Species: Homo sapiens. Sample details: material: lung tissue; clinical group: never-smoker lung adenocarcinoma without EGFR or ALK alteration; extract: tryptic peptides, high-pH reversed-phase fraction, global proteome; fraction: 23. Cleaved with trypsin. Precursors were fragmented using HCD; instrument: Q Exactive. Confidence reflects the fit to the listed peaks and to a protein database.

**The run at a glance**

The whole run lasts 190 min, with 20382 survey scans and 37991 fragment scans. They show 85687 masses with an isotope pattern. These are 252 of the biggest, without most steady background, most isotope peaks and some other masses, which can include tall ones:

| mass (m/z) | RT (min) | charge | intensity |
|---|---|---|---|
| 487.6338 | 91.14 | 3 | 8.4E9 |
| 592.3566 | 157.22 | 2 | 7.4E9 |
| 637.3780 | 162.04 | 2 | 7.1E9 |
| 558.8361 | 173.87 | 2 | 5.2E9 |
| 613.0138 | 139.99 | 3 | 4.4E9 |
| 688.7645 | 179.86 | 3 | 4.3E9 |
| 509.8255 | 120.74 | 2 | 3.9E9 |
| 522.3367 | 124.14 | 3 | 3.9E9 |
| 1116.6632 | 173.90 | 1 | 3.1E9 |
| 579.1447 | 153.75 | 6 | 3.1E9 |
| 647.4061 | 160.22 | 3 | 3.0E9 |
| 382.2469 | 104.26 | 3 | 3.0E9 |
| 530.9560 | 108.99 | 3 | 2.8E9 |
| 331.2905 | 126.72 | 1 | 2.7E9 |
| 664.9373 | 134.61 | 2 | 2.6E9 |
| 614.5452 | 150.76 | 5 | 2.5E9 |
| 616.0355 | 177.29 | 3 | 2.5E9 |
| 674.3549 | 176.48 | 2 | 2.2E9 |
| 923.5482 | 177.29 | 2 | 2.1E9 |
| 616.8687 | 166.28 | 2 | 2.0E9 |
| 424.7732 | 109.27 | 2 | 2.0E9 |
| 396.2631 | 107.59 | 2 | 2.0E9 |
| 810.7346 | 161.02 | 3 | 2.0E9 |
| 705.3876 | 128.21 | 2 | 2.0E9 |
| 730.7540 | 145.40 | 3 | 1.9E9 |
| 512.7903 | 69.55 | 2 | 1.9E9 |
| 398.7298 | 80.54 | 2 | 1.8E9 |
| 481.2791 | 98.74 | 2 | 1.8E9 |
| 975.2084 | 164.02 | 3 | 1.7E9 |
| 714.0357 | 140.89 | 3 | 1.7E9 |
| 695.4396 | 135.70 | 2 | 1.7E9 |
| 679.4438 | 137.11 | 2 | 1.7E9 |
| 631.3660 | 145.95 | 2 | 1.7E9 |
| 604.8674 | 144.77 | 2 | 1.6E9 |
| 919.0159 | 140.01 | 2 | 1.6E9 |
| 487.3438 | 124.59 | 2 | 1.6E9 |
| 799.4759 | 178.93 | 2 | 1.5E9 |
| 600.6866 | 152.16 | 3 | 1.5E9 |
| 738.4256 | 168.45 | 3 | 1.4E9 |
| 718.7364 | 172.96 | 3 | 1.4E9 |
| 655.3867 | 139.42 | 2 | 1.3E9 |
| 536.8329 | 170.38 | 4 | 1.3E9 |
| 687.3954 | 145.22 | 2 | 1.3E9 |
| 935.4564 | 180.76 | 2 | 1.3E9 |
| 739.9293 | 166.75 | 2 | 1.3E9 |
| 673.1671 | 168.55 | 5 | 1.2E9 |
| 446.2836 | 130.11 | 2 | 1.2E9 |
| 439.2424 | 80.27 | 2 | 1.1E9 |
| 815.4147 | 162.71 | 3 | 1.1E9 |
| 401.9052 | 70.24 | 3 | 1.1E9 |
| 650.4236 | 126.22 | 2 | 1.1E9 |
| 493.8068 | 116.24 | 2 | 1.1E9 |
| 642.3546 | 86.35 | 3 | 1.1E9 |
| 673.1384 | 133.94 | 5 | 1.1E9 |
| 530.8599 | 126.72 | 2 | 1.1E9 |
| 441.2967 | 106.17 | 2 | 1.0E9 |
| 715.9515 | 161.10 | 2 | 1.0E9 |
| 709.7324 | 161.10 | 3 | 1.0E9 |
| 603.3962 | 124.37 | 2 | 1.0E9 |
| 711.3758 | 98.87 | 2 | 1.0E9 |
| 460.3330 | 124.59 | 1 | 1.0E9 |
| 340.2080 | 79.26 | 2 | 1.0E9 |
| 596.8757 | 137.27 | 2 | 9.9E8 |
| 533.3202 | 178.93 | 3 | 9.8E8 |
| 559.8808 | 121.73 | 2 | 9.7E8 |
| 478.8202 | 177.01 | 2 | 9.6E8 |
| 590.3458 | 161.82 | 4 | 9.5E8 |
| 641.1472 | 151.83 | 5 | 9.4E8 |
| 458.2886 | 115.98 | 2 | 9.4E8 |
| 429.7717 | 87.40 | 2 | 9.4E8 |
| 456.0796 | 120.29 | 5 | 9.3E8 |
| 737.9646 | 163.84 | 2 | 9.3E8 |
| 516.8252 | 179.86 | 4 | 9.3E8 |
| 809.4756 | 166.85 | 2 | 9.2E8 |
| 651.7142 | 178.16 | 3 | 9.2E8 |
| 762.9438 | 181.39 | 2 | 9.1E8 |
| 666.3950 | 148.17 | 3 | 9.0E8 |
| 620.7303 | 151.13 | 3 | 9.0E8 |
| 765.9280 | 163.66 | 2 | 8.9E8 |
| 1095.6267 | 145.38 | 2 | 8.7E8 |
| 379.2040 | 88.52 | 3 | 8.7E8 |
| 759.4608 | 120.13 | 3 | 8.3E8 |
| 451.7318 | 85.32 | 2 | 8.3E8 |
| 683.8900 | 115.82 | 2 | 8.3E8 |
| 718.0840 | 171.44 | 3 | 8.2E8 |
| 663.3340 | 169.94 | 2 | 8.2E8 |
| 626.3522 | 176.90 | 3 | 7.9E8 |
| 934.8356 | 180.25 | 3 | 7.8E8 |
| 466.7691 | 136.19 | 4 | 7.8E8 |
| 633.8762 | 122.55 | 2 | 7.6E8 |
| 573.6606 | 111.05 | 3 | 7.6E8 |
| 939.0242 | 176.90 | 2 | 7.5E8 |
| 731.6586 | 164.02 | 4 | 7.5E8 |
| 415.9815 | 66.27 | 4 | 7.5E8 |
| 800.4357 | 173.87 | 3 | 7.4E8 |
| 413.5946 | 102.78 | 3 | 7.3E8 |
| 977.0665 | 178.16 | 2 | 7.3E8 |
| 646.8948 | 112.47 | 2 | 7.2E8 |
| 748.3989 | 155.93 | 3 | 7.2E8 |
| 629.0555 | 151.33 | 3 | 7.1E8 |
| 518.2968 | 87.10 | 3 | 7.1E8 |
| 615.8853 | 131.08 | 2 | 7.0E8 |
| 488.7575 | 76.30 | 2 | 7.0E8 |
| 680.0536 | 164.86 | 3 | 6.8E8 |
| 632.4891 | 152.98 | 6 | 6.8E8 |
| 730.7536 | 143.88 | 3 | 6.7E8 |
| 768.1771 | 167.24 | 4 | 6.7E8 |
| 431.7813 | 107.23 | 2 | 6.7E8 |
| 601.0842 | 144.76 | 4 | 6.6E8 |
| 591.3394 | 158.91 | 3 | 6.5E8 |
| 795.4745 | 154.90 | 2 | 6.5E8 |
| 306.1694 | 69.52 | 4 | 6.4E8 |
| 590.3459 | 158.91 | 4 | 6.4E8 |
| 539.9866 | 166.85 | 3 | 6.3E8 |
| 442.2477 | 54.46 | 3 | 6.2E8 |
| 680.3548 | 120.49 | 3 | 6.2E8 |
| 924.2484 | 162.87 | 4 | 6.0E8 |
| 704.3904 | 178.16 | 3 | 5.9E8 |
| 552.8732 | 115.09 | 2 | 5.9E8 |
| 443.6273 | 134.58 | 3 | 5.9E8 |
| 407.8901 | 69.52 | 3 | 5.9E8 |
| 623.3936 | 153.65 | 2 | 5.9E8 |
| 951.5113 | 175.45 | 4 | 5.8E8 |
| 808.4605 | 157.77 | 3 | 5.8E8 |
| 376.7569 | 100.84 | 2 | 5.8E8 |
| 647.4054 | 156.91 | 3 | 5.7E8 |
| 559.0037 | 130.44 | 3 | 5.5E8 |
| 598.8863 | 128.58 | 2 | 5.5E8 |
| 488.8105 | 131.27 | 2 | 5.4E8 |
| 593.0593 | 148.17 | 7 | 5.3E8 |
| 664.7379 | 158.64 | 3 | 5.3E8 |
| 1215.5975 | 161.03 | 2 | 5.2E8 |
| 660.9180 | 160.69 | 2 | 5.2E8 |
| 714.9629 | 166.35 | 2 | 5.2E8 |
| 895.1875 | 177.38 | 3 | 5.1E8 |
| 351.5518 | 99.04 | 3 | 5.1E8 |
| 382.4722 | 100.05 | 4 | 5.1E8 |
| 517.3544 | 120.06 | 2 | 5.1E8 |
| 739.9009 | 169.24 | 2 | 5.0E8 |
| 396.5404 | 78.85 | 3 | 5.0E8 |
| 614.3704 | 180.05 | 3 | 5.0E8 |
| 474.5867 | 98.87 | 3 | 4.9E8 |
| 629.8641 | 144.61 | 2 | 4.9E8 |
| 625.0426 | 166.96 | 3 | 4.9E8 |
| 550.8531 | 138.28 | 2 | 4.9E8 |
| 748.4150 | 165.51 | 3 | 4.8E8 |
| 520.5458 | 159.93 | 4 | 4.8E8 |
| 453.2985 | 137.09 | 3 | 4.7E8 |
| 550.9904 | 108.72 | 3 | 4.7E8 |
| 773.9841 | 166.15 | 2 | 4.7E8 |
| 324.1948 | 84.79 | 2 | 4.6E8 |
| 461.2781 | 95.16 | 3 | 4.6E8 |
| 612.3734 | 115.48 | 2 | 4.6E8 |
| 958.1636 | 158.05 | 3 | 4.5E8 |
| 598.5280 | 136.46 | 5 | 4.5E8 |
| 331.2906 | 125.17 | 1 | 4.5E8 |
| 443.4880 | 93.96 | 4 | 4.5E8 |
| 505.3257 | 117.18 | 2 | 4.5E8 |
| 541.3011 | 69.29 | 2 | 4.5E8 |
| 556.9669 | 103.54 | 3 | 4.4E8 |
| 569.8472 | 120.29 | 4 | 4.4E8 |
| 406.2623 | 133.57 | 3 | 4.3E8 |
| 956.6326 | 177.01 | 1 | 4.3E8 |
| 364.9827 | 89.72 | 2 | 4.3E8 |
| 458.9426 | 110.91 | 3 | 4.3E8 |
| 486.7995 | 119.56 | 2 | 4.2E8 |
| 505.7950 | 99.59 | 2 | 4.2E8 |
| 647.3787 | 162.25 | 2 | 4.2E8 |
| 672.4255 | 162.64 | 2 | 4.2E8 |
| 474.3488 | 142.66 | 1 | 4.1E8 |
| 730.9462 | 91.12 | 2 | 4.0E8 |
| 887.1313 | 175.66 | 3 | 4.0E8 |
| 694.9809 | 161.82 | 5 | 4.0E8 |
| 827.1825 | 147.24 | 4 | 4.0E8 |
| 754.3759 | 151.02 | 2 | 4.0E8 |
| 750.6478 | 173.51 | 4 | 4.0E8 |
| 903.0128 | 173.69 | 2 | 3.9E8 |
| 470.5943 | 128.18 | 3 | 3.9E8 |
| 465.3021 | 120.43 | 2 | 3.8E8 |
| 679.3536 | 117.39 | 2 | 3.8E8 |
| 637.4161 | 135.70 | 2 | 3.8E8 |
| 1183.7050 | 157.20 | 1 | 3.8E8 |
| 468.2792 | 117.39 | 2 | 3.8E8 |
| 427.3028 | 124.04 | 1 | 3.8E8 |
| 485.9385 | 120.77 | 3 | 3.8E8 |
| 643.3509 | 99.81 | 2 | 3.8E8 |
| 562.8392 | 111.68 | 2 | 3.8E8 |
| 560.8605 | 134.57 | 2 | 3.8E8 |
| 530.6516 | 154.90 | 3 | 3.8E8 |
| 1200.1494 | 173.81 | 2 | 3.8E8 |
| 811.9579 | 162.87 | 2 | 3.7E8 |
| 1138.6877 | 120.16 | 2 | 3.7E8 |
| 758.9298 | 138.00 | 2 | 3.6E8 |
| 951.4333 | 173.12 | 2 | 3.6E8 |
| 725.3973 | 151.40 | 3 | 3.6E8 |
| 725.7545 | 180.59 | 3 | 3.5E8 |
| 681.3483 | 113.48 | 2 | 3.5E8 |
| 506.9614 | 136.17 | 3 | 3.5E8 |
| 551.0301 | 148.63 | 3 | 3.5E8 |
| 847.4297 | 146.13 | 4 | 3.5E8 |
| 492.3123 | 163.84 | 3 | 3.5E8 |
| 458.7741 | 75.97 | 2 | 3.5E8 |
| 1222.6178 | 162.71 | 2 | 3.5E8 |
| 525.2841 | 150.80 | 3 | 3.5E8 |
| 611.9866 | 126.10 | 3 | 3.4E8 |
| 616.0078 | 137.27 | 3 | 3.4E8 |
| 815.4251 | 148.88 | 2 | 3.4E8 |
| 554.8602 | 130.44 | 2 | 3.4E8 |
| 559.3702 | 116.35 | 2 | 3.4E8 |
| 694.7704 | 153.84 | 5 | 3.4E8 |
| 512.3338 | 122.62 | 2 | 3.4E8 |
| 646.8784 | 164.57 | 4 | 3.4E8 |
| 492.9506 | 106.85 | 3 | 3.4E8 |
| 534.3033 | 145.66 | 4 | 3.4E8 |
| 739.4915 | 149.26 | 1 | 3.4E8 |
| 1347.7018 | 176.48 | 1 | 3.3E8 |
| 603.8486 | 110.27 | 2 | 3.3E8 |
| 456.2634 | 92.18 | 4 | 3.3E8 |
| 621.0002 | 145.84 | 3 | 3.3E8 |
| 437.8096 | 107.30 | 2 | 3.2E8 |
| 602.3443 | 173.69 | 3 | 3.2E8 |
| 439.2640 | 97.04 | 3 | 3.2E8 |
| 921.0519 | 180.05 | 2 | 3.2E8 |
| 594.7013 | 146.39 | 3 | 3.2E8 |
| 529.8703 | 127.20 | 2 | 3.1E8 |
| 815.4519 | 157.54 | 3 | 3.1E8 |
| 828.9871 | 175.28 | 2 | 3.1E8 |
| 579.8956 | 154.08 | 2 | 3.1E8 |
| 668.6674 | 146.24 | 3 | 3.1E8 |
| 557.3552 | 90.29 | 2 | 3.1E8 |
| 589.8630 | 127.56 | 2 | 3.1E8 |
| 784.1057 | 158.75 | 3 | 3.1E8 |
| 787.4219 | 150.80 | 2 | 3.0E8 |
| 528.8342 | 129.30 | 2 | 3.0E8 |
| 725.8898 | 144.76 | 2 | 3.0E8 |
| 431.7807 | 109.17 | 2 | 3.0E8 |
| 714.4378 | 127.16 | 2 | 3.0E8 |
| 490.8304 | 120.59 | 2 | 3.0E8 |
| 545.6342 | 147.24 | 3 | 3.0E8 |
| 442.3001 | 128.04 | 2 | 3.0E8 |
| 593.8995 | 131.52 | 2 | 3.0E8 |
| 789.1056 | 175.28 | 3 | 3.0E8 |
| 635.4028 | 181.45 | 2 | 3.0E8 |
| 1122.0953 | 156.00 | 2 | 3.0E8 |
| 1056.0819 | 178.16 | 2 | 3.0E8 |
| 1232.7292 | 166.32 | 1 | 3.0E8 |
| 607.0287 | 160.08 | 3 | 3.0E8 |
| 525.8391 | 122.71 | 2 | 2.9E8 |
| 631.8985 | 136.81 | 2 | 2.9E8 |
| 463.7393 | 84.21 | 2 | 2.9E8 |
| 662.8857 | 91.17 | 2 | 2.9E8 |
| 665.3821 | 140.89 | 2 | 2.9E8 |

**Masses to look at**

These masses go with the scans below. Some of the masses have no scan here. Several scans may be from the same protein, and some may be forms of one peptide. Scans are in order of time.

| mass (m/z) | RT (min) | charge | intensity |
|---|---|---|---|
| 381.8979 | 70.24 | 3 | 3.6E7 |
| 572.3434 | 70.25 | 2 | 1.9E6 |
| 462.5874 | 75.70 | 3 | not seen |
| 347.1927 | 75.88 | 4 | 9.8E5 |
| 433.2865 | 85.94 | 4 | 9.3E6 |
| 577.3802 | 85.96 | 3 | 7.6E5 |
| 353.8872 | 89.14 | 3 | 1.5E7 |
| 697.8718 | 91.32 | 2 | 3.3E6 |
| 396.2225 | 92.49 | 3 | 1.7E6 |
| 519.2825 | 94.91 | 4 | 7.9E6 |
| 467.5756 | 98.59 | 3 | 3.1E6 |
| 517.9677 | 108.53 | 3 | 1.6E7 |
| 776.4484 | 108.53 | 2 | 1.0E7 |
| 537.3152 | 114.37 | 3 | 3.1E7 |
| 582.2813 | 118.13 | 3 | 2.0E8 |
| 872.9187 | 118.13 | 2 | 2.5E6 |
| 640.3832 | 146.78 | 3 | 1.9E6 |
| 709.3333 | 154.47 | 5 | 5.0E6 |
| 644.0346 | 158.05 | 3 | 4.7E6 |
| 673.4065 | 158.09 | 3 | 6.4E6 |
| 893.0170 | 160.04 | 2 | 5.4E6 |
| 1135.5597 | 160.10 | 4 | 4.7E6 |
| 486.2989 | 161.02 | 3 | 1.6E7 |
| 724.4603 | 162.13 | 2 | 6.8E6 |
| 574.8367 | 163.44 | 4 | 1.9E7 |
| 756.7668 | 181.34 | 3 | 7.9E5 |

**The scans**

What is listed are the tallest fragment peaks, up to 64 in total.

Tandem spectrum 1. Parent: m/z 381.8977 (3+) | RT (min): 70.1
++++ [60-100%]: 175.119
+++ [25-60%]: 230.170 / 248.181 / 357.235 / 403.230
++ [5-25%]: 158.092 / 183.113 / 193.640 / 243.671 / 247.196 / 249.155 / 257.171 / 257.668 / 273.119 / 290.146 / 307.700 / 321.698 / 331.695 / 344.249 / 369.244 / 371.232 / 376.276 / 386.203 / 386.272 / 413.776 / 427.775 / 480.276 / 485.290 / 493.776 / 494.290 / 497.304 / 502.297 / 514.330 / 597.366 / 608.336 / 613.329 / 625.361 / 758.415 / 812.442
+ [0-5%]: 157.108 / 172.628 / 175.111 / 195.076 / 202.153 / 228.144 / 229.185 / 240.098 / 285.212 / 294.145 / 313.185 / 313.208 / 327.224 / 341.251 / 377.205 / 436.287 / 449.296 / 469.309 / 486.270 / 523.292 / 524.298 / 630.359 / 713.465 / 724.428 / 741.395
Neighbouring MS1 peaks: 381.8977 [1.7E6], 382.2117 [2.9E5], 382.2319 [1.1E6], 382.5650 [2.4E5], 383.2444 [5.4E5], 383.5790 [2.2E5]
Peak annotations: y1 +R at 175.119; y2 +D at 290.146; y3 +L at 403.230; y4 +V at 502.297; y5 +Q at 630.359; y6 +Q at 758.415; b1 +(tmt)-R at 386.272; b1^2 at 193.640; b2 +Q at 514.330; b2^2 at 257.668; b3^2 +Q at 321.698; b4^2 +V at 371.232; b5^2 +L at 427.775; b6^2 +D at 485.290; y1-H2O at 157.108; y1-NH3 at 158.092; y2-NH3 at 273.119; y3-NH3 at 386.203; y5-NH3 at 613.329; y6-NH3 at 741.395; b2-NH3 at 497.304; b2-NH3^2 at 249.155; b3-NH3 at 625.361; b3-NH3^2 at 313.185; b4-NH3 at 724.428; cleaved tag at 230.170
Leading candidate: (tmt)-RQQVLDR
Confidence: confident, 99%
From: Spectrin alpha chain, non-erythrocytic 1 (SPTAN1, Q13813)

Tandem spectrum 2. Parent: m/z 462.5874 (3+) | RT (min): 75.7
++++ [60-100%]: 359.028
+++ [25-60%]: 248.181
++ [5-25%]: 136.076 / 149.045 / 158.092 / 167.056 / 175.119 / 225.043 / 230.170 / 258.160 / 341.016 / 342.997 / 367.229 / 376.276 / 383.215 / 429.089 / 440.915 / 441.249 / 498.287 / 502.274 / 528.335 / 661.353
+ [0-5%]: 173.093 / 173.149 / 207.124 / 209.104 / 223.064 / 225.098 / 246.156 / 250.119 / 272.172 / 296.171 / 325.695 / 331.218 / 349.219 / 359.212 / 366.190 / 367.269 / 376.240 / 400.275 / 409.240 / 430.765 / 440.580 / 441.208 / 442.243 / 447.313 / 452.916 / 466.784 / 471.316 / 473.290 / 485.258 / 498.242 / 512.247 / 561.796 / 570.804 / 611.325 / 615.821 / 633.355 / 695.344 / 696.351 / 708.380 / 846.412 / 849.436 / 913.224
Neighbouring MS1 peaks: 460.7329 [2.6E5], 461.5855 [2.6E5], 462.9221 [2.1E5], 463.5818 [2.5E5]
Peak annotations: y1 +R at 175.119; y2 +A at 246.156; y3 +H at 383.215; y4 +D at 498.242; y5 +L at 611.325; y6 +P at 708.380; b1 +(tmt)-E at 359.212; b2^2 +R at 258.160; b6^2 at 502.274; b7^2 +H at 570.804; y1-NH3 at 158.092; y3-NH3 at 366.190; b2-NH3 at 498.287; b3-NH3 at 661.353; b7-H2O^2 at 561.796; a1 at 331.218; immonium Y at 136.076; cleaved tag at 230.170
Leading candidate: (tmt)-ERYPLDHAR
Confidence: confident, 99%
From: Ribosome quality control complex subunit NEMF (NEMF, O60524)

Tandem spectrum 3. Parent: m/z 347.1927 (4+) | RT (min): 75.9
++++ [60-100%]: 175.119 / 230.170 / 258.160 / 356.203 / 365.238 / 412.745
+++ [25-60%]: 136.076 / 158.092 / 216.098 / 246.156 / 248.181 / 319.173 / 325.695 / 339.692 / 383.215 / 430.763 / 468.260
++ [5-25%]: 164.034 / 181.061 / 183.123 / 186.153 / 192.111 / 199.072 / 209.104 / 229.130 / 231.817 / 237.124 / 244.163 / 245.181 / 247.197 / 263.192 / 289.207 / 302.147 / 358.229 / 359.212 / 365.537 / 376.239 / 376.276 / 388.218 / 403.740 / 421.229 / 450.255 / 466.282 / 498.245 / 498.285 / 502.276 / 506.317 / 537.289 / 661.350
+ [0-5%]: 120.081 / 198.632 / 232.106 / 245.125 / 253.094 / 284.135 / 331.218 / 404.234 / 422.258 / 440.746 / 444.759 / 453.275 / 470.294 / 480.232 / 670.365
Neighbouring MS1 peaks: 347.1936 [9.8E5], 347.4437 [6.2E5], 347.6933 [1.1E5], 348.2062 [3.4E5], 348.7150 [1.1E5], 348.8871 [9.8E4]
Same neutral mass as scan 2, at another charge and at about the same time. Shared peaks include scan 2's b1, b2^2, b6^2, y1, y2, y3 and y4.
Peak annotations: y1 +R at 175.119; y2 +A at 246.156; y3 +H at 383.215; y3^2 at 192.111; y4 +D at 498.245; b1 +(tmt)-E at 359.212; b2^2 +R at 258.160; b3^2 +Y at 339.692; b4^2 +P at 388.218; b5^2 +L at 444.759; b6^2 +D at 502.276; y1-NH3 at 158.092; y2-NH3 at 229.130; y4-H2O at 480.232; b2-NH3 at 498.285; b3-NH3 at 661.350; a1 at 331.218; immonium Y at 136.076; cleaved tag at 230.170
Leading candidate: (tmt)-ERYPLDHAR
Confidence: confident, 99%
From: Ribosome quality control complex subunit NEMF (NEMF, O60524)

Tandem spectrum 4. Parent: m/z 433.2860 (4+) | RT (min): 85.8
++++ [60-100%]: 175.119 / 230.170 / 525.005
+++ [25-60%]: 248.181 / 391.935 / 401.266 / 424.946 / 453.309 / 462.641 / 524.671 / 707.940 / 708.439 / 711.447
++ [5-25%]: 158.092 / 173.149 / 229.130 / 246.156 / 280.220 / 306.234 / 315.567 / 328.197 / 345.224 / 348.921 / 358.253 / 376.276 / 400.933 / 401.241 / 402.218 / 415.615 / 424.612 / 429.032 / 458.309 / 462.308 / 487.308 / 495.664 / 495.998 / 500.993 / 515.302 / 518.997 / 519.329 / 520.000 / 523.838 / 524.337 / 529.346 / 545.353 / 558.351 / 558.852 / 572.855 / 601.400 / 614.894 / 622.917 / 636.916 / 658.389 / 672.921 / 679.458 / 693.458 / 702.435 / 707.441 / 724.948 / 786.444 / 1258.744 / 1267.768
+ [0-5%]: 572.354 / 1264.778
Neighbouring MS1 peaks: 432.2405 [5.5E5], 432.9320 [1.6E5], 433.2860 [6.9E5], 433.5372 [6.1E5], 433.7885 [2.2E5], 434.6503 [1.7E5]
Peak annotations: y1 +R at 175.119; y2 +A at 246.156; y3 +V at 345.224; y4 +L at 458.309; y5 +A at 529.346; y6 +E at 658.389; y7 +Q at 786.444; y8^2 +K(tmt) at 572.354; b2^3 +(tmt)-K(tmt)K(tmt) at 315.567; b3^3 +Q at 358.253; b4^2 +E at 601.400; b4^3 at 401.266; b5^2 +A at 636.916; b5^3 at 424.946; b6^2 +L at 693.458; b6^3 at 462.641; b7^3 +V at 495.664; y1-NH3 at 158.092; y2-NH3 at 229.130; y3-NH3 at 328.197; prec-NH3^4 at 429.032; cleaved tag at 230.170; b7^3 isotope at 495.998
Leading candidate: (tmt)-K(tmt)K(tmt)QEALVAR
Confidence: confident, 99%
From: Spectrin alpha chain, non-erythrocytic 1 (SPTAN1, Q13813)

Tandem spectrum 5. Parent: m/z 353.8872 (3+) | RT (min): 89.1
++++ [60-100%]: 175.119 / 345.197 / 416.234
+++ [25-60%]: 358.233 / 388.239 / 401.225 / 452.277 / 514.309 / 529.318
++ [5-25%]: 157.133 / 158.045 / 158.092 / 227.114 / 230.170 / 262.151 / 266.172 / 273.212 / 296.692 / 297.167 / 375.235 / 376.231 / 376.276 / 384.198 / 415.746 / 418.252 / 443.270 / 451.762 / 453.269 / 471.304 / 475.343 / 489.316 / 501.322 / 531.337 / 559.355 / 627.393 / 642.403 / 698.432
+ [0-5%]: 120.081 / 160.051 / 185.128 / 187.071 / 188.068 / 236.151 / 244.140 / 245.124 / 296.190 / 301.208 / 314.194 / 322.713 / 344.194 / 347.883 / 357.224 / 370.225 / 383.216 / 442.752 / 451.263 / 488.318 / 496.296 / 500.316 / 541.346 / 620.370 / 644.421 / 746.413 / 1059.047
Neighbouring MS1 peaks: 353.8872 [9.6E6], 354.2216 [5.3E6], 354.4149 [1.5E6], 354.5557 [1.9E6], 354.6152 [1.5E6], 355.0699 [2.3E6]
Peak annotations: y1 +R at 175.119; y3 +SR at 418.252; y4 +L at 531.337; y4^2 at 266.172; y5 +L at 644.421; y5^2 at 322.713; y6^2 +A at 358.233; b1 +(tmt)-D at 345.197; b2 +A at 416.234; b3 +L at 529.318; b4 +L at 642.403; b6^2 +SR at 443.270; y1-NH3 at 158.092; y2-NH3 at 314.194; y3-NH3 at 401.225; y4-NH3 at 514.309; y5-NH3 at 627.393; y6-NH3 at 698.432; a2 at 388.239; a3 at 501.322; prec-H2O^3 at 347.883; int. AL-CO at 157.133; int. AL at 185.128; int. SR at 244.140; int. LSR at 357.224; cleaved tag at 230.170
Leading candidate: (tmt)-DALLSRR
Confidence: fairly confident, 90%
From: Spectrin alpha chain, non-erythrocytic 1 (SPTAN1, Q13813)

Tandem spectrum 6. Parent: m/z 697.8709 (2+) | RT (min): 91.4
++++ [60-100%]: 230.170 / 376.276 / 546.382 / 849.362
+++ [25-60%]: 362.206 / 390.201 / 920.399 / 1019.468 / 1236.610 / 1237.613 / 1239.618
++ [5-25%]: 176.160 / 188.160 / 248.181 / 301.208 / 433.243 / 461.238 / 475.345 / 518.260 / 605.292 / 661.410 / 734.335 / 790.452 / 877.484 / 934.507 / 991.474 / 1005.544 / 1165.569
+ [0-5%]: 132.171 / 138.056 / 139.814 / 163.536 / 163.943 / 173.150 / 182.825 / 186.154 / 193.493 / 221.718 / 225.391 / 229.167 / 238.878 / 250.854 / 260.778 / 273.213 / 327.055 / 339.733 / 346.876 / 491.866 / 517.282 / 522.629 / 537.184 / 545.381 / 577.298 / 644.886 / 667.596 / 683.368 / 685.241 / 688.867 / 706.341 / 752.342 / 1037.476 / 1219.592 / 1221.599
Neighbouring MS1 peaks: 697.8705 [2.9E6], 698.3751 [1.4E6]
Peak annotations: y1 +K(tmt) at 376.276; y2 +V at 475.345; y3 +A at 546.382; y4 +D at 661.410; y5 +E at 790.452; y6 +S at 877.484; y7 +G at 934.507; y8 +A at 1005.544; b1 +(tmt)-C(cam) at 390.201; b2 +A at 461.238; b3 +G at 518.260; b4 +S at 605.292; b5 +E at 734.335; b6 +D at 849.362; b7 +A at 920.399; b8 +V at 1019.468; a1 at 362.206; a2 at 433.243; a4 at 577.298; a5 at 706.341; a8 at 991.474; prec-H2O^2 at 688.867; cleaved tag at 230.170
Leading candidate: (tmt)-C(cam)AGSEDAVK(tmt)
Confidence: confident, 99%
From: Spectrin alpha chain, non-erythrocytic 1 (SPTAN1, Q13813)

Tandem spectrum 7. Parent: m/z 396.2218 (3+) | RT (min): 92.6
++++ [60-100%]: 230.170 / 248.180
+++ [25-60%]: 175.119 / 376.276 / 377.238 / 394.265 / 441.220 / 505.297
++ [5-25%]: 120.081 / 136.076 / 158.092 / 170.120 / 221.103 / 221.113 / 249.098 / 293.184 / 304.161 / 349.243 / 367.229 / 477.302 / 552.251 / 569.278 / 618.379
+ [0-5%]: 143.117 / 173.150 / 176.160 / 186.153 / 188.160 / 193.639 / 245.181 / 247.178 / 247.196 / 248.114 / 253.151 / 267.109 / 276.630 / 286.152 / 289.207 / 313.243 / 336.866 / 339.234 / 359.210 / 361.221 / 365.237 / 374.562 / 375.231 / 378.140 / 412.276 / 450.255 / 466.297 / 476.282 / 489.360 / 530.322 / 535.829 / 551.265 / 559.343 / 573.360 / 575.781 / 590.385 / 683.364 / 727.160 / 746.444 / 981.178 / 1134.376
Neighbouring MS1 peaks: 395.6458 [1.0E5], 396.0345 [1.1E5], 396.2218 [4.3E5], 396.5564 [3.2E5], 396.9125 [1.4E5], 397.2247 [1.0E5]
Peak annotations: y1 +R at 175.119; y2 +E at 304.161; y3 +H at 441.220; y3^2 at 221.113; y4 +Q at 569.278; b1 +(tmt)-F at 377.238; b2 +Q at 505.297; b3 +L at 618.379; b4 +Q at 746.444; y1-NH3 at 158.092; y2-H2O at 286.152; y4-H2O at 551.265; y4-NH3 at 552.251; y4-NH3^2 at 276.630; a1 at 349.243; a2 at 477.302; a3 at 590.385; immonium F at 120.081; cleaved tag at 230.170
Leading candidate: (tmt)-FQLQHER
Confidence: confident, 99%
From: Mitochondrial thiamine pyrophosphate carrier (SLC25A19, Q9HC21)

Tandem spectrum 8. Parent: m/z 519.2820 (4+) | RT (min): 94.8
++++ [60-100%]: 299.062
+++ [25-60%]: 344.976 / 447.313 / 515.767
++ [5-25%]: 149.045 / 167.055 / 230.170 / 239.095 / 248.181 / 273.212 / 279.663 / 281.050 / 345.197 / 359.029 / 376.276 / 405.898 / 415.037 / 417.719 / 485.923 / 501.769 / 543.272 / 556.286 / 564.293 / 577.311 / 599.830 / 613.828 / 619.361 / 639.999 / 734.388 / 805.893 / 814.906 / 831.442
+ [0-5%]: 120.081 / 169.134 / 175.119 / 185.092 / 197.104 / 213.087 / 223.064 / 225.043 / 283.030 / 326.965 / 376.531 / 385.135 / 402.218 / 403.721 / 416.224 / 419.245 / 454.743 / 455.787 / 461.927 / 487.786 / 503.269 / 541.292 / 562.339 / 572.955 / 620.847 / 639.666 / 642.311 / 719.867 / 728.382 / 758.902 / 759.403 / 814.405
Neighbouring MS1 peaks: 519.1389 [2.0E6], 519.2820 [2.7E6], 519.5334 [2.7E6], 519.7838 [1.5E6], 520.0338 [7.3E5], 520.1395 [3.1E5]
Peak annotations: y1 +K(tmt) at 376.276; y2 +A at 447.313; y3 +D at 562.339; y4 +G at 619.361; y5 +D at 734.388; y6 +P at 831.442; y6^2 at 416.224; y10^2 at 620.847; y12^2 +FE at 758.902; y14^3 +GR at 577.311; b1 +(tmt)-D at 345.197; b2 +G at 402.218; b3^2 +R at 279.663; b5^2 +FE at 417.719; b11^2 at 728.382; b11^3 at 485.923; b13^2 +GD at 814.405; b13^3 at 543.272; b3-NH3 at 541.292; b7-NH3^2 at 515.767; b8-NH3^2 at 564.293; b9-NH3^2 at 613.828; b11-NH3^2 at 719.867; b13-NH3^2 at 805.893; int. PDGD at 385.135; immonium F at 120.081; cleaved tag at 230.170; y12^2 isotope at 759.403; b13^2 isotope at 814.906
Leading candidate: (tmt)-DGRFEGRPVPDGDAK(tmt)
Confidence: confident, 99%
From: SH3 and PX domain-containing protein 2B (SH3PXD2B, A1X283)

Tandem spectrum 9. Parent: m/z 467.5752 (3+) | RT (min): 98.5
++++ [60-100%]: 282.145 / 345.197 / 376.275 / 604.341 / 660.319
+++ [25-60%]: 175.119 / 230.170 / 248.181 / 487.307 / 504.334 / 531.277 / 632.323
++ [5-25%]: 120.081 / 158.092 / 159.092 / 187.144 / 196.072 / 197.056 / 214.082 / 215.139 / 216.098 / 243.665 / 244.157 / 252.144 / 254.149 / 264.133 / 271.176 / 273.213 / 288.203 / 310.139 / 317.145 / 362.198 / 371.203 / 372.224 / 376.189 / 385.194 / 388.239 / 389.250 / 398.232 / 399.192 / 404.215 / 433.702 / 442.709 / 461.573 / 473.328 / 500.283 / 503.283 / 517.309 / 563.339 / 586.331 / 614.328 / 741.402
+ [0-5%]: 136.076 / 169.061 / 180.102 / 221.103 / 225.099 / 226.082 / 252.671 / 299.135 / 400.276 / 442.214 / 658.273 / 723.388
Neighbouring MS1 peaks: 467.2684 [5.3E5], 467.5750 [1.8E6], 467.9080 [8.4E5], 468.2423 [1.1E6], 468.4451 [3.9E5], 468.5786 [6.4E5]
Peak annotations: y1 +R at 175.119; y2 +L at 288.203; y3 +T at 389.250; y4 +Q at 517.309; y5 +S at 604.341; y6 +H at 741.402; y6^2 at 371.203; b1 +(tmt)-D at 345.197; b2 +W at 531.277; b3 +E at 660.319; b4^2 +H at 399.192; b5^2 +S at 442.709; y1-NH3 at 158.092; y2-NH3 at 271.176; y3-NH3 at 372.224; y4-NH3 at 500.283; y5-H2O at 586.331; y6-H2O at 723.388; y6-H2O^2 at 362.198; b5-H2O^2 at 433.702; a2 at 503.283; a3 at 632.323; prec-H2O^3 at 461.573; int. TL-CO at 187.144; int. TL at 215.139; int. SQ at 216.098; int. HS at 225.099; int. SQT-H2O at 299.135; int. SQT at 317.145; immonium W at 159.092; cleaved tag at 230.170
Leading candidate: (tmt)-DWEHSQTLR
Confidence: confident, 99%
From: Macrophage scavenger receptor types I and II (MSR1, P21757)

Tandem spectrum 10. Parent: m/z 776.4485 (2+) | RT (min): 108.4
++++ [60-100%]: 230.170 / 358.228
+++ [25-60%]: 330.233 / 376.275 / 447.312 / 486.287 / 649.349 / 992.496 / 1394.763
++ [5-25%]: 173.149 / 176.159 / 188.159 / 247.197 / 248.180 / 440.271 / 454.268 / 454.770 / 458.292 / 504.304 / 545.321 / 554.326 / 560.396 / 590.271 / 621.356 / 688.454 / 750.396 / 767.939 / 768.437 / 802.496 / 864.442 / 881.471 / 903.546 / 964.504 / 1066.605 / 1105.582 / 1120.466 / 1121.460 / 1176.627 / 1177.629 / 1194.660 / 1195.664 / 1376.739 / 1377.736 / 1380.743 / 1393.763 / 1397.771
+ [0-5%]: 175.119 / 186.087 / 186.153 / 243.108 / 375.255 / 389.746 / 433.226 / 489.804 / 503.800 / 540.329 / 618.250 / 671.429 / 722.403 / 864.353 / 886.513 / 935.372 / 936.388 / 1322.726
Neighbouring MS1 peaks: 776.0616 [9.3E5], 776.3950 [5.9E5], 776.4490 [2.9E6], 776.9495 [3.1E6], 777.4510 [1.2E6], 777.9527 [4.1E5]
Peak annotations: y1 +K(tmt) at 376.275; y2 +A at 447.312; y3 +L at 560.396; y4 +Q at 688.454; y5 +N at 802.496; y6 +T at 903.546; y7 +Y at 1066.605; y8 +Q at 1194.660; b1 +(tmt)-Q at 358.228; b2 +Q at 486.287; b3 +Y at 649.349; b4 +T at 750.396; b5 +N at 864.442; b6 +Q at 992.496; b7 +L at 1105.582; b8 +A at 1176.627; y4-NH3 at 671.429; y6-NH3 at 886.513; y8-NH3 at 1177.629; a1 at 330.233; a2 at 458.292; a3 at 621.356; a4 at 722.403; a6 at 964.504; prec-NH3^2 at 767.939; int. NQ at 243.108; cleaved tag at 230.170; y8 isotope at 1195.664
Leading candidate: (tmt)-QQYTNQLAK(tmt)
Confidence: confident, 99%
From: Syntaxin-7 (STX7, O15400)

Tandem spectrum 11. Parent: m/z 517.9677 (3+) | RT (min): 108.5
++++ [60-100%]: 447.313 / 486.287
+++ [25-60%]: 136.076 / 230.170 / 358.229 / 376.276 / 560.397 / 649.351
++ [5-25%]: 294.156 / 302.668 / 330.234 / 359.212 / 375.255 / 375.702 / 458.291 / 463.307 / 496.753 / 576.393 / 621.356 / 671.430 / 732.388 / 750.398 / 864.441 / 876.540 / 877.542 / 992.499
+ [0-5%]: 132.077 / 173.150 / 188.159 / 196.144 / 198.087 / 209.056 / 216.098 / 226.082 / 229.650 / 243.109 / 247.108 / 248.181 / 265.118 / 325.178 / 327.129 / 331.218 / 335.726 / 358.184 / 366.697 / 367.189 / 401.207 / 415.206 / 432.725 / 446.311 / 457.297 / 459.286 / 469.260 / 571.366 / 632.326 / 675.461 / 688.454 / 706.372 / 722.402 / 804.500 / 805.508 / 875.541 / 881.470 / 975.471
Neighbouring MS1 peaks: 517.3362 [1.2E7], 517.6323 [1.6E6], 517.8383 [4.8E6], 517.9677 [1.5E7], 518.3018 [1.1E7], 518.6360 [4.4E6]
The same neutral mass as scan 10, at another charge and at about the same time. Shared peaks include scan 10's b3, b4, b5, b6, y1, y2, y3 and y4.
Peak annotations: y1 +K(tmt) at 376.276; y2 +A at 447.313; y3 +L at 560.397; y4 +Q at 688.454; b1 +(tmt)-Q at 358.229; b2 +Q at 486.287; b3 +Y at 649.351; b4 +T at 750.398; b5 +N at 864.441; b6 +Q at 992.499; y4-NH3 at 671.430; b2-NH3 at 469.260; b3-NH3 at 632.326; b4-H2O at 732.388; b6-NH3 at 975.471; a1 at 330.234; a2 at 458.291; a3 at 621.356; a4 at 722.402; int. TN-H2O at 198.087; int. TN at 216.098; int. NQ at 243.109; int. YT-H2O at 247.108; int. YT at 265.118; immonium Y at 136.076; cleaved tag at 230.170
Leading candidate: (tmt)-QQYTNQLAK(tmt)
Confidence: confident, 99%
From: Syntaxin-7 (STX7, O15400)

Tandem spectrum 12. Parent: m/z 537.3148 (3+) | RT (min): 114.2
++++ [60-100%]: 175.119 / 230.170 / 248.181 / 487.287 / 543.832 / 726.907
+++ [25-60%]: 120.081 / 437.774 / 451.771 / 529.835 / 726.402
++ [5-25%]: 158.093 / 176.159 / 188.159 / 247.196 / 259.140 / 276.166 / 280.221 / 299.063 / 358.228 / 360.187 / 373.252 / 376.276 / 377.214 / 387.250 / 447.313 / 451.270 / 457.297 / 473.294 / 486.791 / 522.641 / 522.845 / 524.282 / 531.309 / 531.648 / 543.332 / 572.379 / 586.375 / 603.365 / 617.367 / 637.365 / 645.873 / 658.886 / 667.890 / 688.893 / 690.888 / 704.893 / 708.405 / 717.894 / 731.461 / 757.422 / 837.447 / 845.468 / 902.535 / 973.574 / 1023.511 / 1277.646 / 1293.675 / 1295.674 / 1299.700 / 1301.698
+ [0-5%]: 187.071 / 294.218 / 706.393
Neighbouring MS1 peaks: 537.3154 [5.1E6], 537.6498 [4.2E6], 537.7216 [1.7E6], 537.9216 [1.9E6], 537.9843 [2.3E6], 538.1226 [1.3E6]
Peak annotations: y1 +R at 175.119; y2 +T at 276.166; y3 +T at 377.214; y4 +F at 524.282; y5 +L at 637.365; y6 +A at 708.405; y7 +E at 837.447; y9 +GE at 1023.511; b1^2 +(tmt)-K(tmt) at 294.218; b3^2 +GE at 387.250; b4 +E at 902.535; b4^2 at 451.771; b5 +A at 973.574; b5^2 at 487.287; b6^2 +L at 543.832; b7^2 +F at 617.367; b8^2 +T at 667.890; y1-NH3 at 158.093; y2-NH3 at 259.140; y3-NH3 at 360.187; b8-H2O^2 at 658.886; prec-H2O^3 at 531.309; int. GE at 187.071; immonium F at 120.081; cleaved tag at 230.170; prec-H2O^3 isotope at 531.648
Leading candidate: (tmt)-K(tmt)GEEALFTTR
Confidence: confident, 99%
From: Translocation protein SEC62 (SEC62, Q99442)

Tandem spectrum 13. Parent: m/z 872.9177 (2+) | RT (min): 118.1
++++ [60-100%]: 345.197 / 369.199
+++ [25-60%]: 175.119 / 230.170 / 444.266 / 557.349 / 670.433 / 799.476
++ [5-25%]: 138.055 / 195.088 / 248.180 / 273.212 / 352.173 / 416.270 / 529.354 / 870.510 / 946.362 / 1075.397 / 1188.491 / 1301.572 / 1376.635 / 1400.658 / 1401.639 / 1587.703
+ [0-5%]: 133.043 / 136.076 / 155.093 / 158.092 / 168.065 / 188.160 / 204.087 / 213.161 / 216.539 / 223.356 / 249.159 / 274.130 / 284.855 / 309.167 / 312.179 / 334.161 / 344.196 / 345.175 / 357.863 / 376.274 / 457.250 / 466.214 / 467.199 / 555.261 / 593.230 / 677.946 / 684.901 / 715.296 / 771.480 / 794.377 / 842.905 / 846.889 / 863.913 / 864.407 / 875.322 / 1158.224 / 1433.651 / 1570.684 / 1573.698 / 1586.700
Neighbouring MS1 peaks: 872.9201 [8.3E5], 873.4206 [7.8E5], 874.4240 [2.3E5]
Peak annotations: y1 +R at 175.119; y2 +H at 312.179; y3 +G at 369.199; y5 +AD at 555.261; y6 +C(cam) at 715.296; y7 +C(cam) at 875.322; y8 +A at 946.362; y9 +E at 1075.397; y10 +L at 1188.491; y11 +L at 1301.572; y12 +V at 1400.658; b1 +(tmt)-D at 345.197; b2 +V at 444.266; b3 +L at 557.349; b4 +L at 670.433; b5 +E at 799.476; b6 +A at 870.510; b10 at 1376.635; b11 +G at 1433.651; y1-NH3 at 158.092; y3-NH3 at 352.173; y4-H2O at 466.214; y4-NH3 at 467.199; a2 at 416.270; a3 at 529.354; a5 at 771.480; prec-H2O^2 at 863.913; prec-NH3^2 at 864.407; int. GH at 195.088; int. VL at 213.161; immonium C(cam) at 133.043; cleaved tag at 230.170
Leading candidate: (tmt)-DVLLEAC(cam)C(cam)ADGHR
Confidence: confident, 99%
From: Fibulin-1 (FBLN1, P23142)

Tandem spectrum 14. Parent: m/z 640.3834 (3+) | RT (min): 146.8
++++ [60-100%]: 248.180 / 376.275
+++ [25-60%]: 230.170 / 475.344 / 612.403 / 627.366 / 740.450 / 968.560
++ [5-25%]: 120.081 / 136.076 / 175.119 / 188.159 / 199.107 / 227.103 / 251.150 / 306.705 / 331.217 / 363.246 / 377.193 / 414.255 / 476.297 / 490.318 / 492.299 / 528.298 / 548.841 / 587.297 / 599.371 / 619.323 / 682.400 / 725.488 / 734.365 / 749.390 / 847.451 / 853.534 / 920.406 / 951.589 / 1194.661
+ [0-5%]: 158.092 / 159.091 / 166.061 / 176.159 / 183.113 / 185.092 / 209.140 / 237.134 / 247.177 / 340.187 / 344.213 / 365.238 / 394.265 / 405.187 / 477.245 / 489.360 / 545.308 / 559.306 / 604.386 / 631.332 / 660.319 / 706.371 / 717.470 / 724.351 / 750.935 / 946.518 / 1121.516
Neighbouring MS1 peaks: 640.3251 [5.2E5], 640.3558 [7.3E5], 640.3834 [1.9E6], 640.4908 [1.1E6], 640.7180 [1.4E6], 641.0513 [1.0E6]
Peak annotations: y1 +K(tmt) at 376.275; y2 +V at 475.344; y3 +H at 612.403; y3^2 at 306.705; y4 +L at 725.488; y4^2 at 363.246; y6 +PE at 951.589; y6^2 at 476.297; b2 +(tmt)-PS at 414.255; b3 +N at 528.298; b4 +V at 627.366; b5 +L at 740.450; b6 +L at 853.534; b7 +D at 968.560; b9 +PE at 1194.661; a4 at 599.371; int. PE-CO at 199.107; int. HV-CO at 209.140; int. PE at 227.103; int. HV at 237.134; int. LH at 251.150; int. PEL at 340.187; int. PELH at 477.245; cleaved tag at 230.170
Leading candidate: (tmt)-PSNVLLDPELHVK(tmt)
Confidence: confident, 99%
From: Receptor-interacting serine/threonine-protein kinase 3 (RIPK3, Q9Y572)

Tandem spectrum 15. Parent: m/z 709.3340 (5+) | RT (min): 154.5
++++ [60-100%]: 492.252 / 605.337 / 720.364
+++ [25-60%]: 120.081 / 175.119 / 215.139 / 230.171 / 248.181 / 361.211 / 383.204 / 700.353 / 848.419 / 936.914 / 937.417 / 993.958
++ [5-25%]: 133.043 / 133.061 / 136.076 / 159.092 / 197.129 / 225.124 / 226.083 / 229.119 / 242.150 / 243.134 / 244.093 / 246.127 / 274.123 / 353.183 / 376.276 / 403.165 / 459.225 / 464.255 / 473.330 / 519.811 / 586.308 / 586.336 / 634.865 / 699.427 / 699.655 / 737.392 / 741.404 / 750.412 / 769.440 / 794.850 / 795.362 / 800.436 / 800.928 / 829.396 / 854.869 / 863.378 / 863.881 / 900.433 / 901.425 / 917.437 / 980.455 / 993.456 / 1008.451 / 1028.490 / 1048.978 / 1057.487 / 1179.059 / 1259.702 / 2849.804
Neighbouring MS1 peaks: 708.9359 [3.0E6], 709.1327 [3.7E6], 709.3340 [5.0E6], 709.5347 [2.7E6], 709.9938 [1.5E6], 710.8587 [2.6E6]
Peak annotations: y1 +R at 175.119; b1 +(tmt)-M at 361.211; b2 +M at 492.252; b3 +L at 605.337; b4 +D at 720.364; b5 +Q at 848.419; b6 +C(cam) at 1008.451; y5-CH4SO at 586.308; y6-CH4SO at 700.353; y7-CH4SO at 829.396; y8-CH4SO at 900.433; y9-CH4SO at 1028.490; a2 at 464.255; a6 at 980.455; int. C(cam)LE at 403.165; immonium F at 120.081; immonium C(cam) at 133.043; immonium W at 159.092; cleaved tag at 230.171
Leading candidate: (tmt)-MMLDQC(cam)LELQLFHRDC(cam)EQAENWM(ox)AAR selected as M+2
Confidence: leaning, 80%
From: Spectrin alpha chain, non-erythrocytic 1 (SPTAN1, Q13813), if the peptide is right

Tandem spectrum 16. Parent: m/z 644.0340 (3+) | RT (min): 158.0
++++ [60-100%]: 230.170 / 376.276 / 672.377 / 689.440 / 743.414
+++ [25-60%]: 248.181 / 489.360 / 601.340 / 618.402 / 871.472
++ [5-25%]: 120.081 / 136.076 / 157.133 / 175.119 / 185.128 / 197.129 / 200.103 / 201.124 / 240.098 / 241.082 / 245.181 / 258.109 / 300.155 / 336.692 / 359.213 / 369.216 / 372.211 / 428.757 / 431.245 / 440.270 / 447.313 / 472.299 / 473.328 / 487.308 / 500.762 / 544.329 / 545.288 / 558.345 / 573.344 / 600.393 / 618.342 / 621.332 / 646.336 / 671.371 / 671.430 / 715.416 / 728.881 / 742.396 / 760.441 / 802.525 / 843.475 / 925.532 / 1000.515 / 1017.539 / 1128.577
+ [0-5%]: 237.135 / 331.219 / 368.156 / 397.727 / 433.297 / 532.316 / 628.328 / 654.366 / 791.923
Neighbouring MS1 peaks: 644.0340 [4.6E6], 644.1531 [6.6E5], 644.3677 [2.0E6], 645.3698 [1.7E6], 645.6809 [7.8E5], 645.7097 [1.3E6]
Peak annotations: y1 +K(tmt) at 376.276; y2 +L at 489.360; y2^2 at 245.181; y3 +E at 618.402; y4 +A at 689.440; y5 +L at 802.525; b1 +(tmt)-E at 359.213; b2 +L at 472.299; b3 +E at 601.340; b4 +A at 672.377; b5 +A at 743.414; b6 +Q at 871.472; b7 +E at 1000.515; b8 +Q at 1128.577; y3-H2O at 600.393; y4-H2O at 671.430; b4-H2O at 654.366; a1 at 331.219; a3 at 573.344; a5 at 715.416; a6 at 843.475; int. LA-CO at 157.133; int. LA at 185.128; int. AQ at 200.103; int. QE-H2O at 240.098; int. QE at 258.109; cleaved tag at 230.170
Leading candidate: (tmt)-ELEAAQEQLAELK(tmt)
Confidence: confident, 99%
From: GRIP and coiled-coil domain-containing protein 1 (GCC1, Q96CN9)

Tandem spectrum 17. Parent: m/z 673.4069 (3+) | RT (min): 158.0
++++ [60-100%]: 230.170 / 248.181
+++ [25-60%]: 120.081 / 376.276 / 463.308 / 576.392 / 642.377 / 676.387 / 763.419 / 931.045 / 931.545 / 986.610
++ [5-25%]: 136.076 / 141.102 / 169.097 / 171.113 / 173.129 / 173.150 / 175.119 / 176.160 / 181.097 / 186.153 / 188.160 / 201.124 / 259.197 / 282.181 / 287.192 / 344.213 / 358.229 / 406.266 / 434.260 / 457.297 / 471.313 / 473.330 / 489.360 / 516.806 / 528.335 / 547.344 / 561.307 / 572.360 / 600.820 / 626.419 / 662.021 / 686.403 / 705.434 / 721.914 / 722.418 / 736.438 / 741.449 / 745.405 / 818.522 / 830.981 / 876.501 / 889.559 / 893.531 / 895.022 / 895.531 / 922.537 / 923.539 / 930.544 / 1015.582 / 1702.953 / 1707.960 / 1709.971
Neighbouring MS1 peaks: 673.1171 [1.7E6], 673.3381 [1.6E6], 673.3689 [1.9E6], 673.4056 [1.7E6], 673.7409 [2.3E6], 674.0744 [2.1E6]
Peak annotations: y1 +K(tmt) at 376.276; y2 +S at 463.308; y3 +L at 576.392; y4 +E at 705.434; y5 +L at 818.522; y6 +A at 889.559; y7 +P at 986.610; y11^2 at 736.438; b1 +(tmt)-G at 287.192; b2 +F at 434.260; b3 +I at 547.344; b4 +E at 676.387; b5 +S at 763.419; b6 +I at 876.501; b7^2 +R at 516.806; b11^2 at 721.914; y4-H2O^2 at 344.213; b5-H2O at 745.405; b7-NH3 at 1015.582; a1 at 259.197; a2 at 406.266; int. PAL at 282.181; immonium F at 120.081; cleaved tag at 230.170; b11^2 isotope at 722.418
Leading candidate: (tmt)-GFIESIRPALELSK(tmt)
Confidence: confident, 99%
From: Baculoviral IAP repeat-containing protein 1 (NAIP, Q13075)

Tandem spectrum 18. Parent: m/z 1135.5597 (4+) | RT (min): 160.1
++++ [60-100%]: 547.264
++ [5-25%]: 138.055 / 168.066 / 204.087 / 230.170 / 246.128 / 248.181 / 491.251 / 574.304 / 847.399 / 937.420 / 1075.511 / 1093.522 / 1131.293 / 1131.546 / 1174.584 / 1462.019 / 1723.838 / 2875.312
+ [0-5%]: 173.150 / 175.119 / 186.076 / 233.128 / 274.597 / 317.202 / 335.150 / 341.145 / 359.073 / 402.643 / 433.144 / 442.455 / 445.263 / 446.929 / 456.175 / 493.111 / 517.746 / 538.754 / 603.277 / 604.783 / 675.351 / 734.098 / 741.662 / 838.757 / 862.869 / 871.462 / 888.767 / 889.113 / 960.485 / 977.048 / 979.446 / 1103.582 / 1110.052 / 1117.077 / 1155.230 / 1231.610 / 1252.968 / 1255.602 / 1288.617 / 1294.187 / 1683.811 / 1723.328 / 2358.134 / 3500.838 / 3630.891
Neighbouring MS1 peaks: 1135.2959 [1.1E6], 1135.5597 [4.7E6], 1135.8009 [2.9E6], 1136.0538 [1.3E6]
Peak annotations: y1 +R at 175.119; y2 +C(cam) at 335.150; y3 +R at 491.251; y3^2 at 246.128; y8 at 1093.522; y8^2 at 547.264; y9^2 +D at 604.783; y19^3 at 888.767; y27^3 at 1155.230; b1 +(tmt)-S at 317.202; b2 +Q at 445.263; b3 +E at 574.304; b4 +T at 675.351; b6 +GD at 847.399; b7 +L at 960.485; b8 +D at 1075.511; b9 +V at 1174.584; b10 +G at 1231.610; b11 +G at 1288.617; b20^2 at 1294.187; b27^2 at 1723.328; y7-NH3 at 979.446; y8-NH3^2 at 538.754; y27-NH3^2 at 1723.838; int. PYLND at 603.277; cleaved tag at 230.170
Leading candidate: (tmt)-SQETGDLDVGGLQETDK(tmt)IIEVEEEQEDPYLNDRC(cam)R selected as M+1
Confidence: leaning, 75%
Next best: (tmt)-SQETGDLDVGGLQETDK(tmt)IIEVEEEQ(deam)EDPYLNDRC(cam)R (doubtful, 15%)
Either deamidation, or the instrument picked a heavier isotope.
From: Fibulin-1 (FBLN1, P23142)

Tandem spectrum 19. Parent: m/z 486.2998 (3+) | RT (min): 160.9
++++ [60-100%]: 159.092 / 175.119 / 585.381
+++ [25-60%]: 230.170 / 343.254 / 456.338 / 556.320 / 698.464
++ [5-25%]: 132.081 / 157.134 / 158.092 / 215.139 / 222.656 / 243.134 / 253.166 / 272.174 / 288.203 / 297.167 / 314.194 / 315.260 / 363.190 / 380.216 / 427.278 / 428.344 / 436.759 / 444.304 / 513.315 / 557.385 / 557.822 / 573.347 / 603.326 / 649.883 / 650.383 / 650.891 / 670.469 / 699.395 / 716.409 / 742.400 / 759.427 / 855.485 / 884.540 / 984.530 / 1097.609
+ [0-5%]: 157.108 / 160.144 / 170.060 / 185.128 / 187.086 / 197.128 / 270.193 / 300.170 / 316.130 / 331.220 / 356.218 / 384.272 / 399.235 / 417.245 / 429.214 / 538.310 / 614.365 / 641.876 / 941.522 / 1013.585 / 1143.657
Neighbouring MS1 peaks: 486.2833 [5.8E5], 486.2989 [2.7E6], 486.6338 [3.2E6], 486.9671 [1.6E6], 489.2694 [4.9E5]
Peak annotations: y1 +R at 175.119; y2 +R at 331.220; y3 +L at 444.304; y3^2 at 222.656; y4 +E at 573.347; y5 +W at 759.427; y5^2 at 380.216; y6^2 +L at 436.759; y8^2 +LE at 557.822; b1 +(tmt)-L at 343.254; b2 +L at 456.338; b3 +E at 585.381; b4 +L at 698.464; b5 +W at 884.540; b6 +E at 1013.585; y1-H2O at 157.108; y1-NH3 at 158.092; y2-NH3 at 314.194; y3-NH3 at 427.278; y4-NH3 at 556.320; y5-NH3 at 742.400; y6-NH3 at 855.485; y7-NH3 at 984.530; y8-NH3 at 1097.609; a1 at 315.260; a2 at 428.344; a3 at 557.385; a4 at 670.469; int. LE-CO at 215.139; int. LE at 243.134; int. LR at 270.193; int. LW-CO at 272.174; int. LW at 300.170; int. WE at 316.130; int. LEL at 356.218; int. ELR at 399.235; int. ELW at 429.214; immonium W at 159.092; cleaved tag at 230.170
Leading candidate: (tmt)-LLELWELRR
Confidence: confident, 99%
From: Spectrin alpha chain, non-erythrocytic 1 (SPTAN1, Q13813)

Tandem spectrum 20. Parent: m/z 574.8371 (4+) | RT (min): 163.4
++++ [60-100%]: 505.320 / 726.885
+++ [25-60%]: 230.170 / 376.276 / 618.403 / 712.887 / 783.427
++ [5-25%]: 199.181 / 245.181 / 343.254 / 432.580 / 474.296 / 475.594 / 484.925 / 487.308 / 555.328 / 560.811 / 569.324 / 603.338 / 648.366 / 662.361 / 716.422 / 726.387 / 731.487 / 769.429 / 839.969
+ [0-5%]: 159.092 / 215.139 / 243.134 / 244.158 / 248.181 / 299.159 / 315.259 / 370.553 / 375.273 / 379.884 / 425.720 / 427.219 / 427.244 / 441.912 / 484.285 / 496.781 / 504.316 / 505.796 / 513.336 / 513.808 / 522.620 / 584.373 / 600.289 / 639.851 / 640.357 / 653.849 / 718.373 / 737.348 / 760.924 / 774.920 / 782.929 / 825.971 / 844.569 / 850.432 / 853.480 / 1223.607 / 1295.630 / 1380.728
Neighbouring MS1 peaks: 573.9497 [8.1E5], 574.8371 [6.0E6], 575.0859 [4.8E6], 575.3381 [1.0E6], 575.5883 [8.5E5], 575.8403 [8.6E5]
Peak annotations: y1 +K(tmt) at 376.276; y2 +E at 505.320; y3 +L at 618.403; y4 +L at 731.487; y5 +L at 844.569; y6^2 +E at 487.308; b1 +(tmt)-L at 343.254; b2 +M at 474.296; b3 +E at 603.338; b4 +L at 716.422; b5 +H at 853.480; b5^2 at 427.244; b7^2 +RQ at 569.324; b7^3 at 379.884; b8^2 +W at 662.361; b8^3 at 441.912; b9^2 +E at 726.885; b9^3 at 484.925; b10^2 +L at 783.427; b10^3 at 522.620; b11^2 +L at 839.969; y2-H2O^2 at 244.158; b6-NH3^2 at 496.781; b7-NH3^2 at 560.811; b8-NH3^2 at 653.849; b9-NH3^2 at 718.373; b10-NH3^2 at 774.920; a1 at 315.259; int. EL-CO at 215.139; int. EL at 243.134; int. RQWE at 600.289; immonium W at 159.092; cleaved tag at 230.170
Leading candidate: (tmt)-LMELHRQWELLLEK(tmt)
Confidence: confident, 99%
From: Spectrin alpha chain, non-erythrocytic 1 (SPTAN1, Q13813)

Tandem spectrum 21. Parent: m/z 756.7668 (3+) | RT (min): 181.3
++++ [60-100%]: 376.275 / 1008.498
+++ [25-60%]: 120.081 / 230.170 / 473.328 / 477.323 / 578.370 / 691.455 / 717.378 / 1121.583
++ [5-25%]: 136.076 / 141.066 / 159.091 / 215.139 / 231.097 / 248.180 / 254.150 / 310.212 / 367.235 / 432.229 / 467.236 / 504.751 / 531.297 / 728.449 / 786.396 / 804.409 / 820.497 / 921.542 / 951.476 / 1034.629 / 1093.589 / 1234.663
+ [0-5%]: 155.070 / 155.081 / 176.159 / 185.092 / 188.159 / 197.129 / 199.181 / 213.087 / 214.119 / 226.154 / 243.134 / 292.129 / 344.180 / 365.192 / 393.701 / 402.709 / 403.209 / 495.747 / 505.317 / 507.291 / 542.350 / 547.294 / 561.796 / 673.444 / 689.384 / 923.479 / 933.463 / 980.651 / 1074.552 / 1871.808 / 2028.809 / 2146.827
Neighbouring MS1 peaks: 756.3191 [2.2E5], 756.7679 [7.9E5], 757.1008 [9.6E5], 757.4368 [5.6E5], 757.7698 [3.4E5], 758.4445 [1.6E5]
Peak annotations: y1 +K(tmt) at 376.275; y2 +T at 477.323; y3 +T at 578.370; y4 +L at 691.455; y5 +E at 820.497; y6 +T at 921.542; y7 +L at 1034.629; b2 +(tmt)-SD at 432.229; b3 +V at 531.297; b4 +W at 717.378; b5 +S at 804.409; b6 +F at 951.476; b7 +G at 1008.498; b8 +I at 1121.583; b9 +L at 1234.663; y4-H2O at 673.444; b5-H2O at 786.396; b6-H2O at 933.463; a4 at 689.384; a6 at 923.479; a8 at 1093.589; int. LT-H2O at 197.129; int. TE-H2O at 213.087; int. LT at 215.139; int. TE at 231.097; int. EL at 243.134; int. SFG at 292.129; int. LTE at 344.180; immonium F at 120.081; immonium W at 159.091; cleaved tag at 230.170
Leading candidate: (tmt)-SDVWSFGILLTELTTK(tmt)
Confidence: confident, 99%
From: Proto-oncogene tyrosine-protein kinase Src (SRC, P12931)

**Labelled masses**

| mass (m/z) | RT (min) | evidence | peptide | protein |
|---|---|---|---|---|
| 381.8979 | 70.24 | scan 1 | (tmt)-RQQVLDR | SPTAN1 |
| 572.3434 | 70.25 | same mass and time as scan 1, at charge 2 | (tmt)-RQQVLDR | SPTAN1 |
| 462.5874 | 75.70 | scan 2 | (tmt)-ERYPLDHAR | NEMF |
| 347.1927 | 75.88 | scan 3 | (tmt)-ERYPLDHAR | NEMF |
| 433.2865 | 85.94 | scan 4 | (tmt)-K(tmt)K(tmt)QEALVAR | SPTAN1 |
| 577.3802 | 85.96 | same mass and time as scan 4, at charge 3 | (tmt)-K(tmt)K(tmt)QEALVAR | SPTAN1 |
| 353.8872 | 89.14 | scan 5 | (tmt)-DALLSRR | SPTAN1 |
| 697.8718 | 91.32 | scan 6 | (tmt)-C(cam)AGSEDAVK(tmt) | SPTAN1 |
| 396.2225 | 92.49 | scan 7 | (tmt)-FQLQHER | SLC25A19 |
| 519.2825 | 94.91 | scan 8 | (tmt)-DGRFEGRPVPDGDAK(tmt) | SH3PXD2B |
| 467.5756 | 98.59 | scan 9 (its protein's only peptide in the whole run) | (tmt)-DWEHSQTLR | MSR1 (rests on one peptide) |
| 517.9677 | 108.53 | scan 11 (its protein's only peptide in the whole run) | (tmt)-QQYTNQLAK(tmt) | STX7 (rests on one peptide) |
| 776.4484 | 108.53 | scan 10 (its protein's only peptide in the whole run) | (tmt)-QQYTNQLAK(tmt) | STX7 (rests on one peptide) |
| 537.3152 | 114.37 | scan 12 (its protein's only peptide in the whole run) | (tmt)-K(tmt)GEEALFTTR | SEC62 (rests on one peptide) |
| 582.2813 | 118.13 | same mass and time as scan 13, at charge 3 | (tmt)-DVLLEAC(cam)C(cam)ADGHR | FBLN1 |
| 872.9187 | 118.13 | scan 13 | (tmt)-DVLLEAC(cam)C(cam)ADGHR | FBLN1 |
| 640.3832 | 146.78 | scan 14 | (tmt)-PSNVLLDPELHVK(tmt) | RIPK3 |
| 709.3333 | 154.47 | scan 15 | (tmt)-MMLDQC(cam)LELQLFHRDC(cam)EQAENWM(ox)AAR selected as M+2 (uncertain) | SPTAN1, if the peptide is right |
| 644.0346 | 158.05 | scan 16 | (tmt)-ELEAAQEQLAELK(tmt) | GCC1 |
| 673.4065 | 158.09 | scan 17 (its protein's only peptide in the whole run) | (tmt)-GFIESIRPALELSK(tmt) | NAIP (rests on one peptide) |
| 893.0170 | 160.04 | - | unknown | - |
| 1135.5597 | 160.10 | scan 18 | (tmt)-SQETGDLDVGGLQETDK(tmt)IIEVEEEQEDPYLNDRC(cam)R selected as M+1 (uncertain) | FBLN1 |
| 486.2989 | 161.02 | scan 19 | (tmt)-LLELWELRR | SPTAN1 |
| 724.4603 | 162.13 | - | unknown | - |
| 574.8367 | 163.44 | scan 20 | (tmt)-LMELHRQWELLLEK(tmt) | SPTAN1 |
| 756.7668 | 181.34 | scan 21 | (tmt)-SDVWSFGILLTELTTK(tmt) | SRC |

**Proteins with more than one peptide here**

- Scans 1, 4, 5, 6, 19 and 20: 6 peptides of Spectrin alpha chain, non-erythrocytic 1 (SPTAN1, Q13813). These scans cover residues 19-25, 124-137, 452-460, 549-555, 757-765 and 1622-1630 of its 2472 residues. Scan 15 may belong here too.
- Scans 13 and 18: 2 peptides of Fibulin-1 (FBLN1, P23142). These scans cover residues 30-42 and 147-181 of its 703 residues.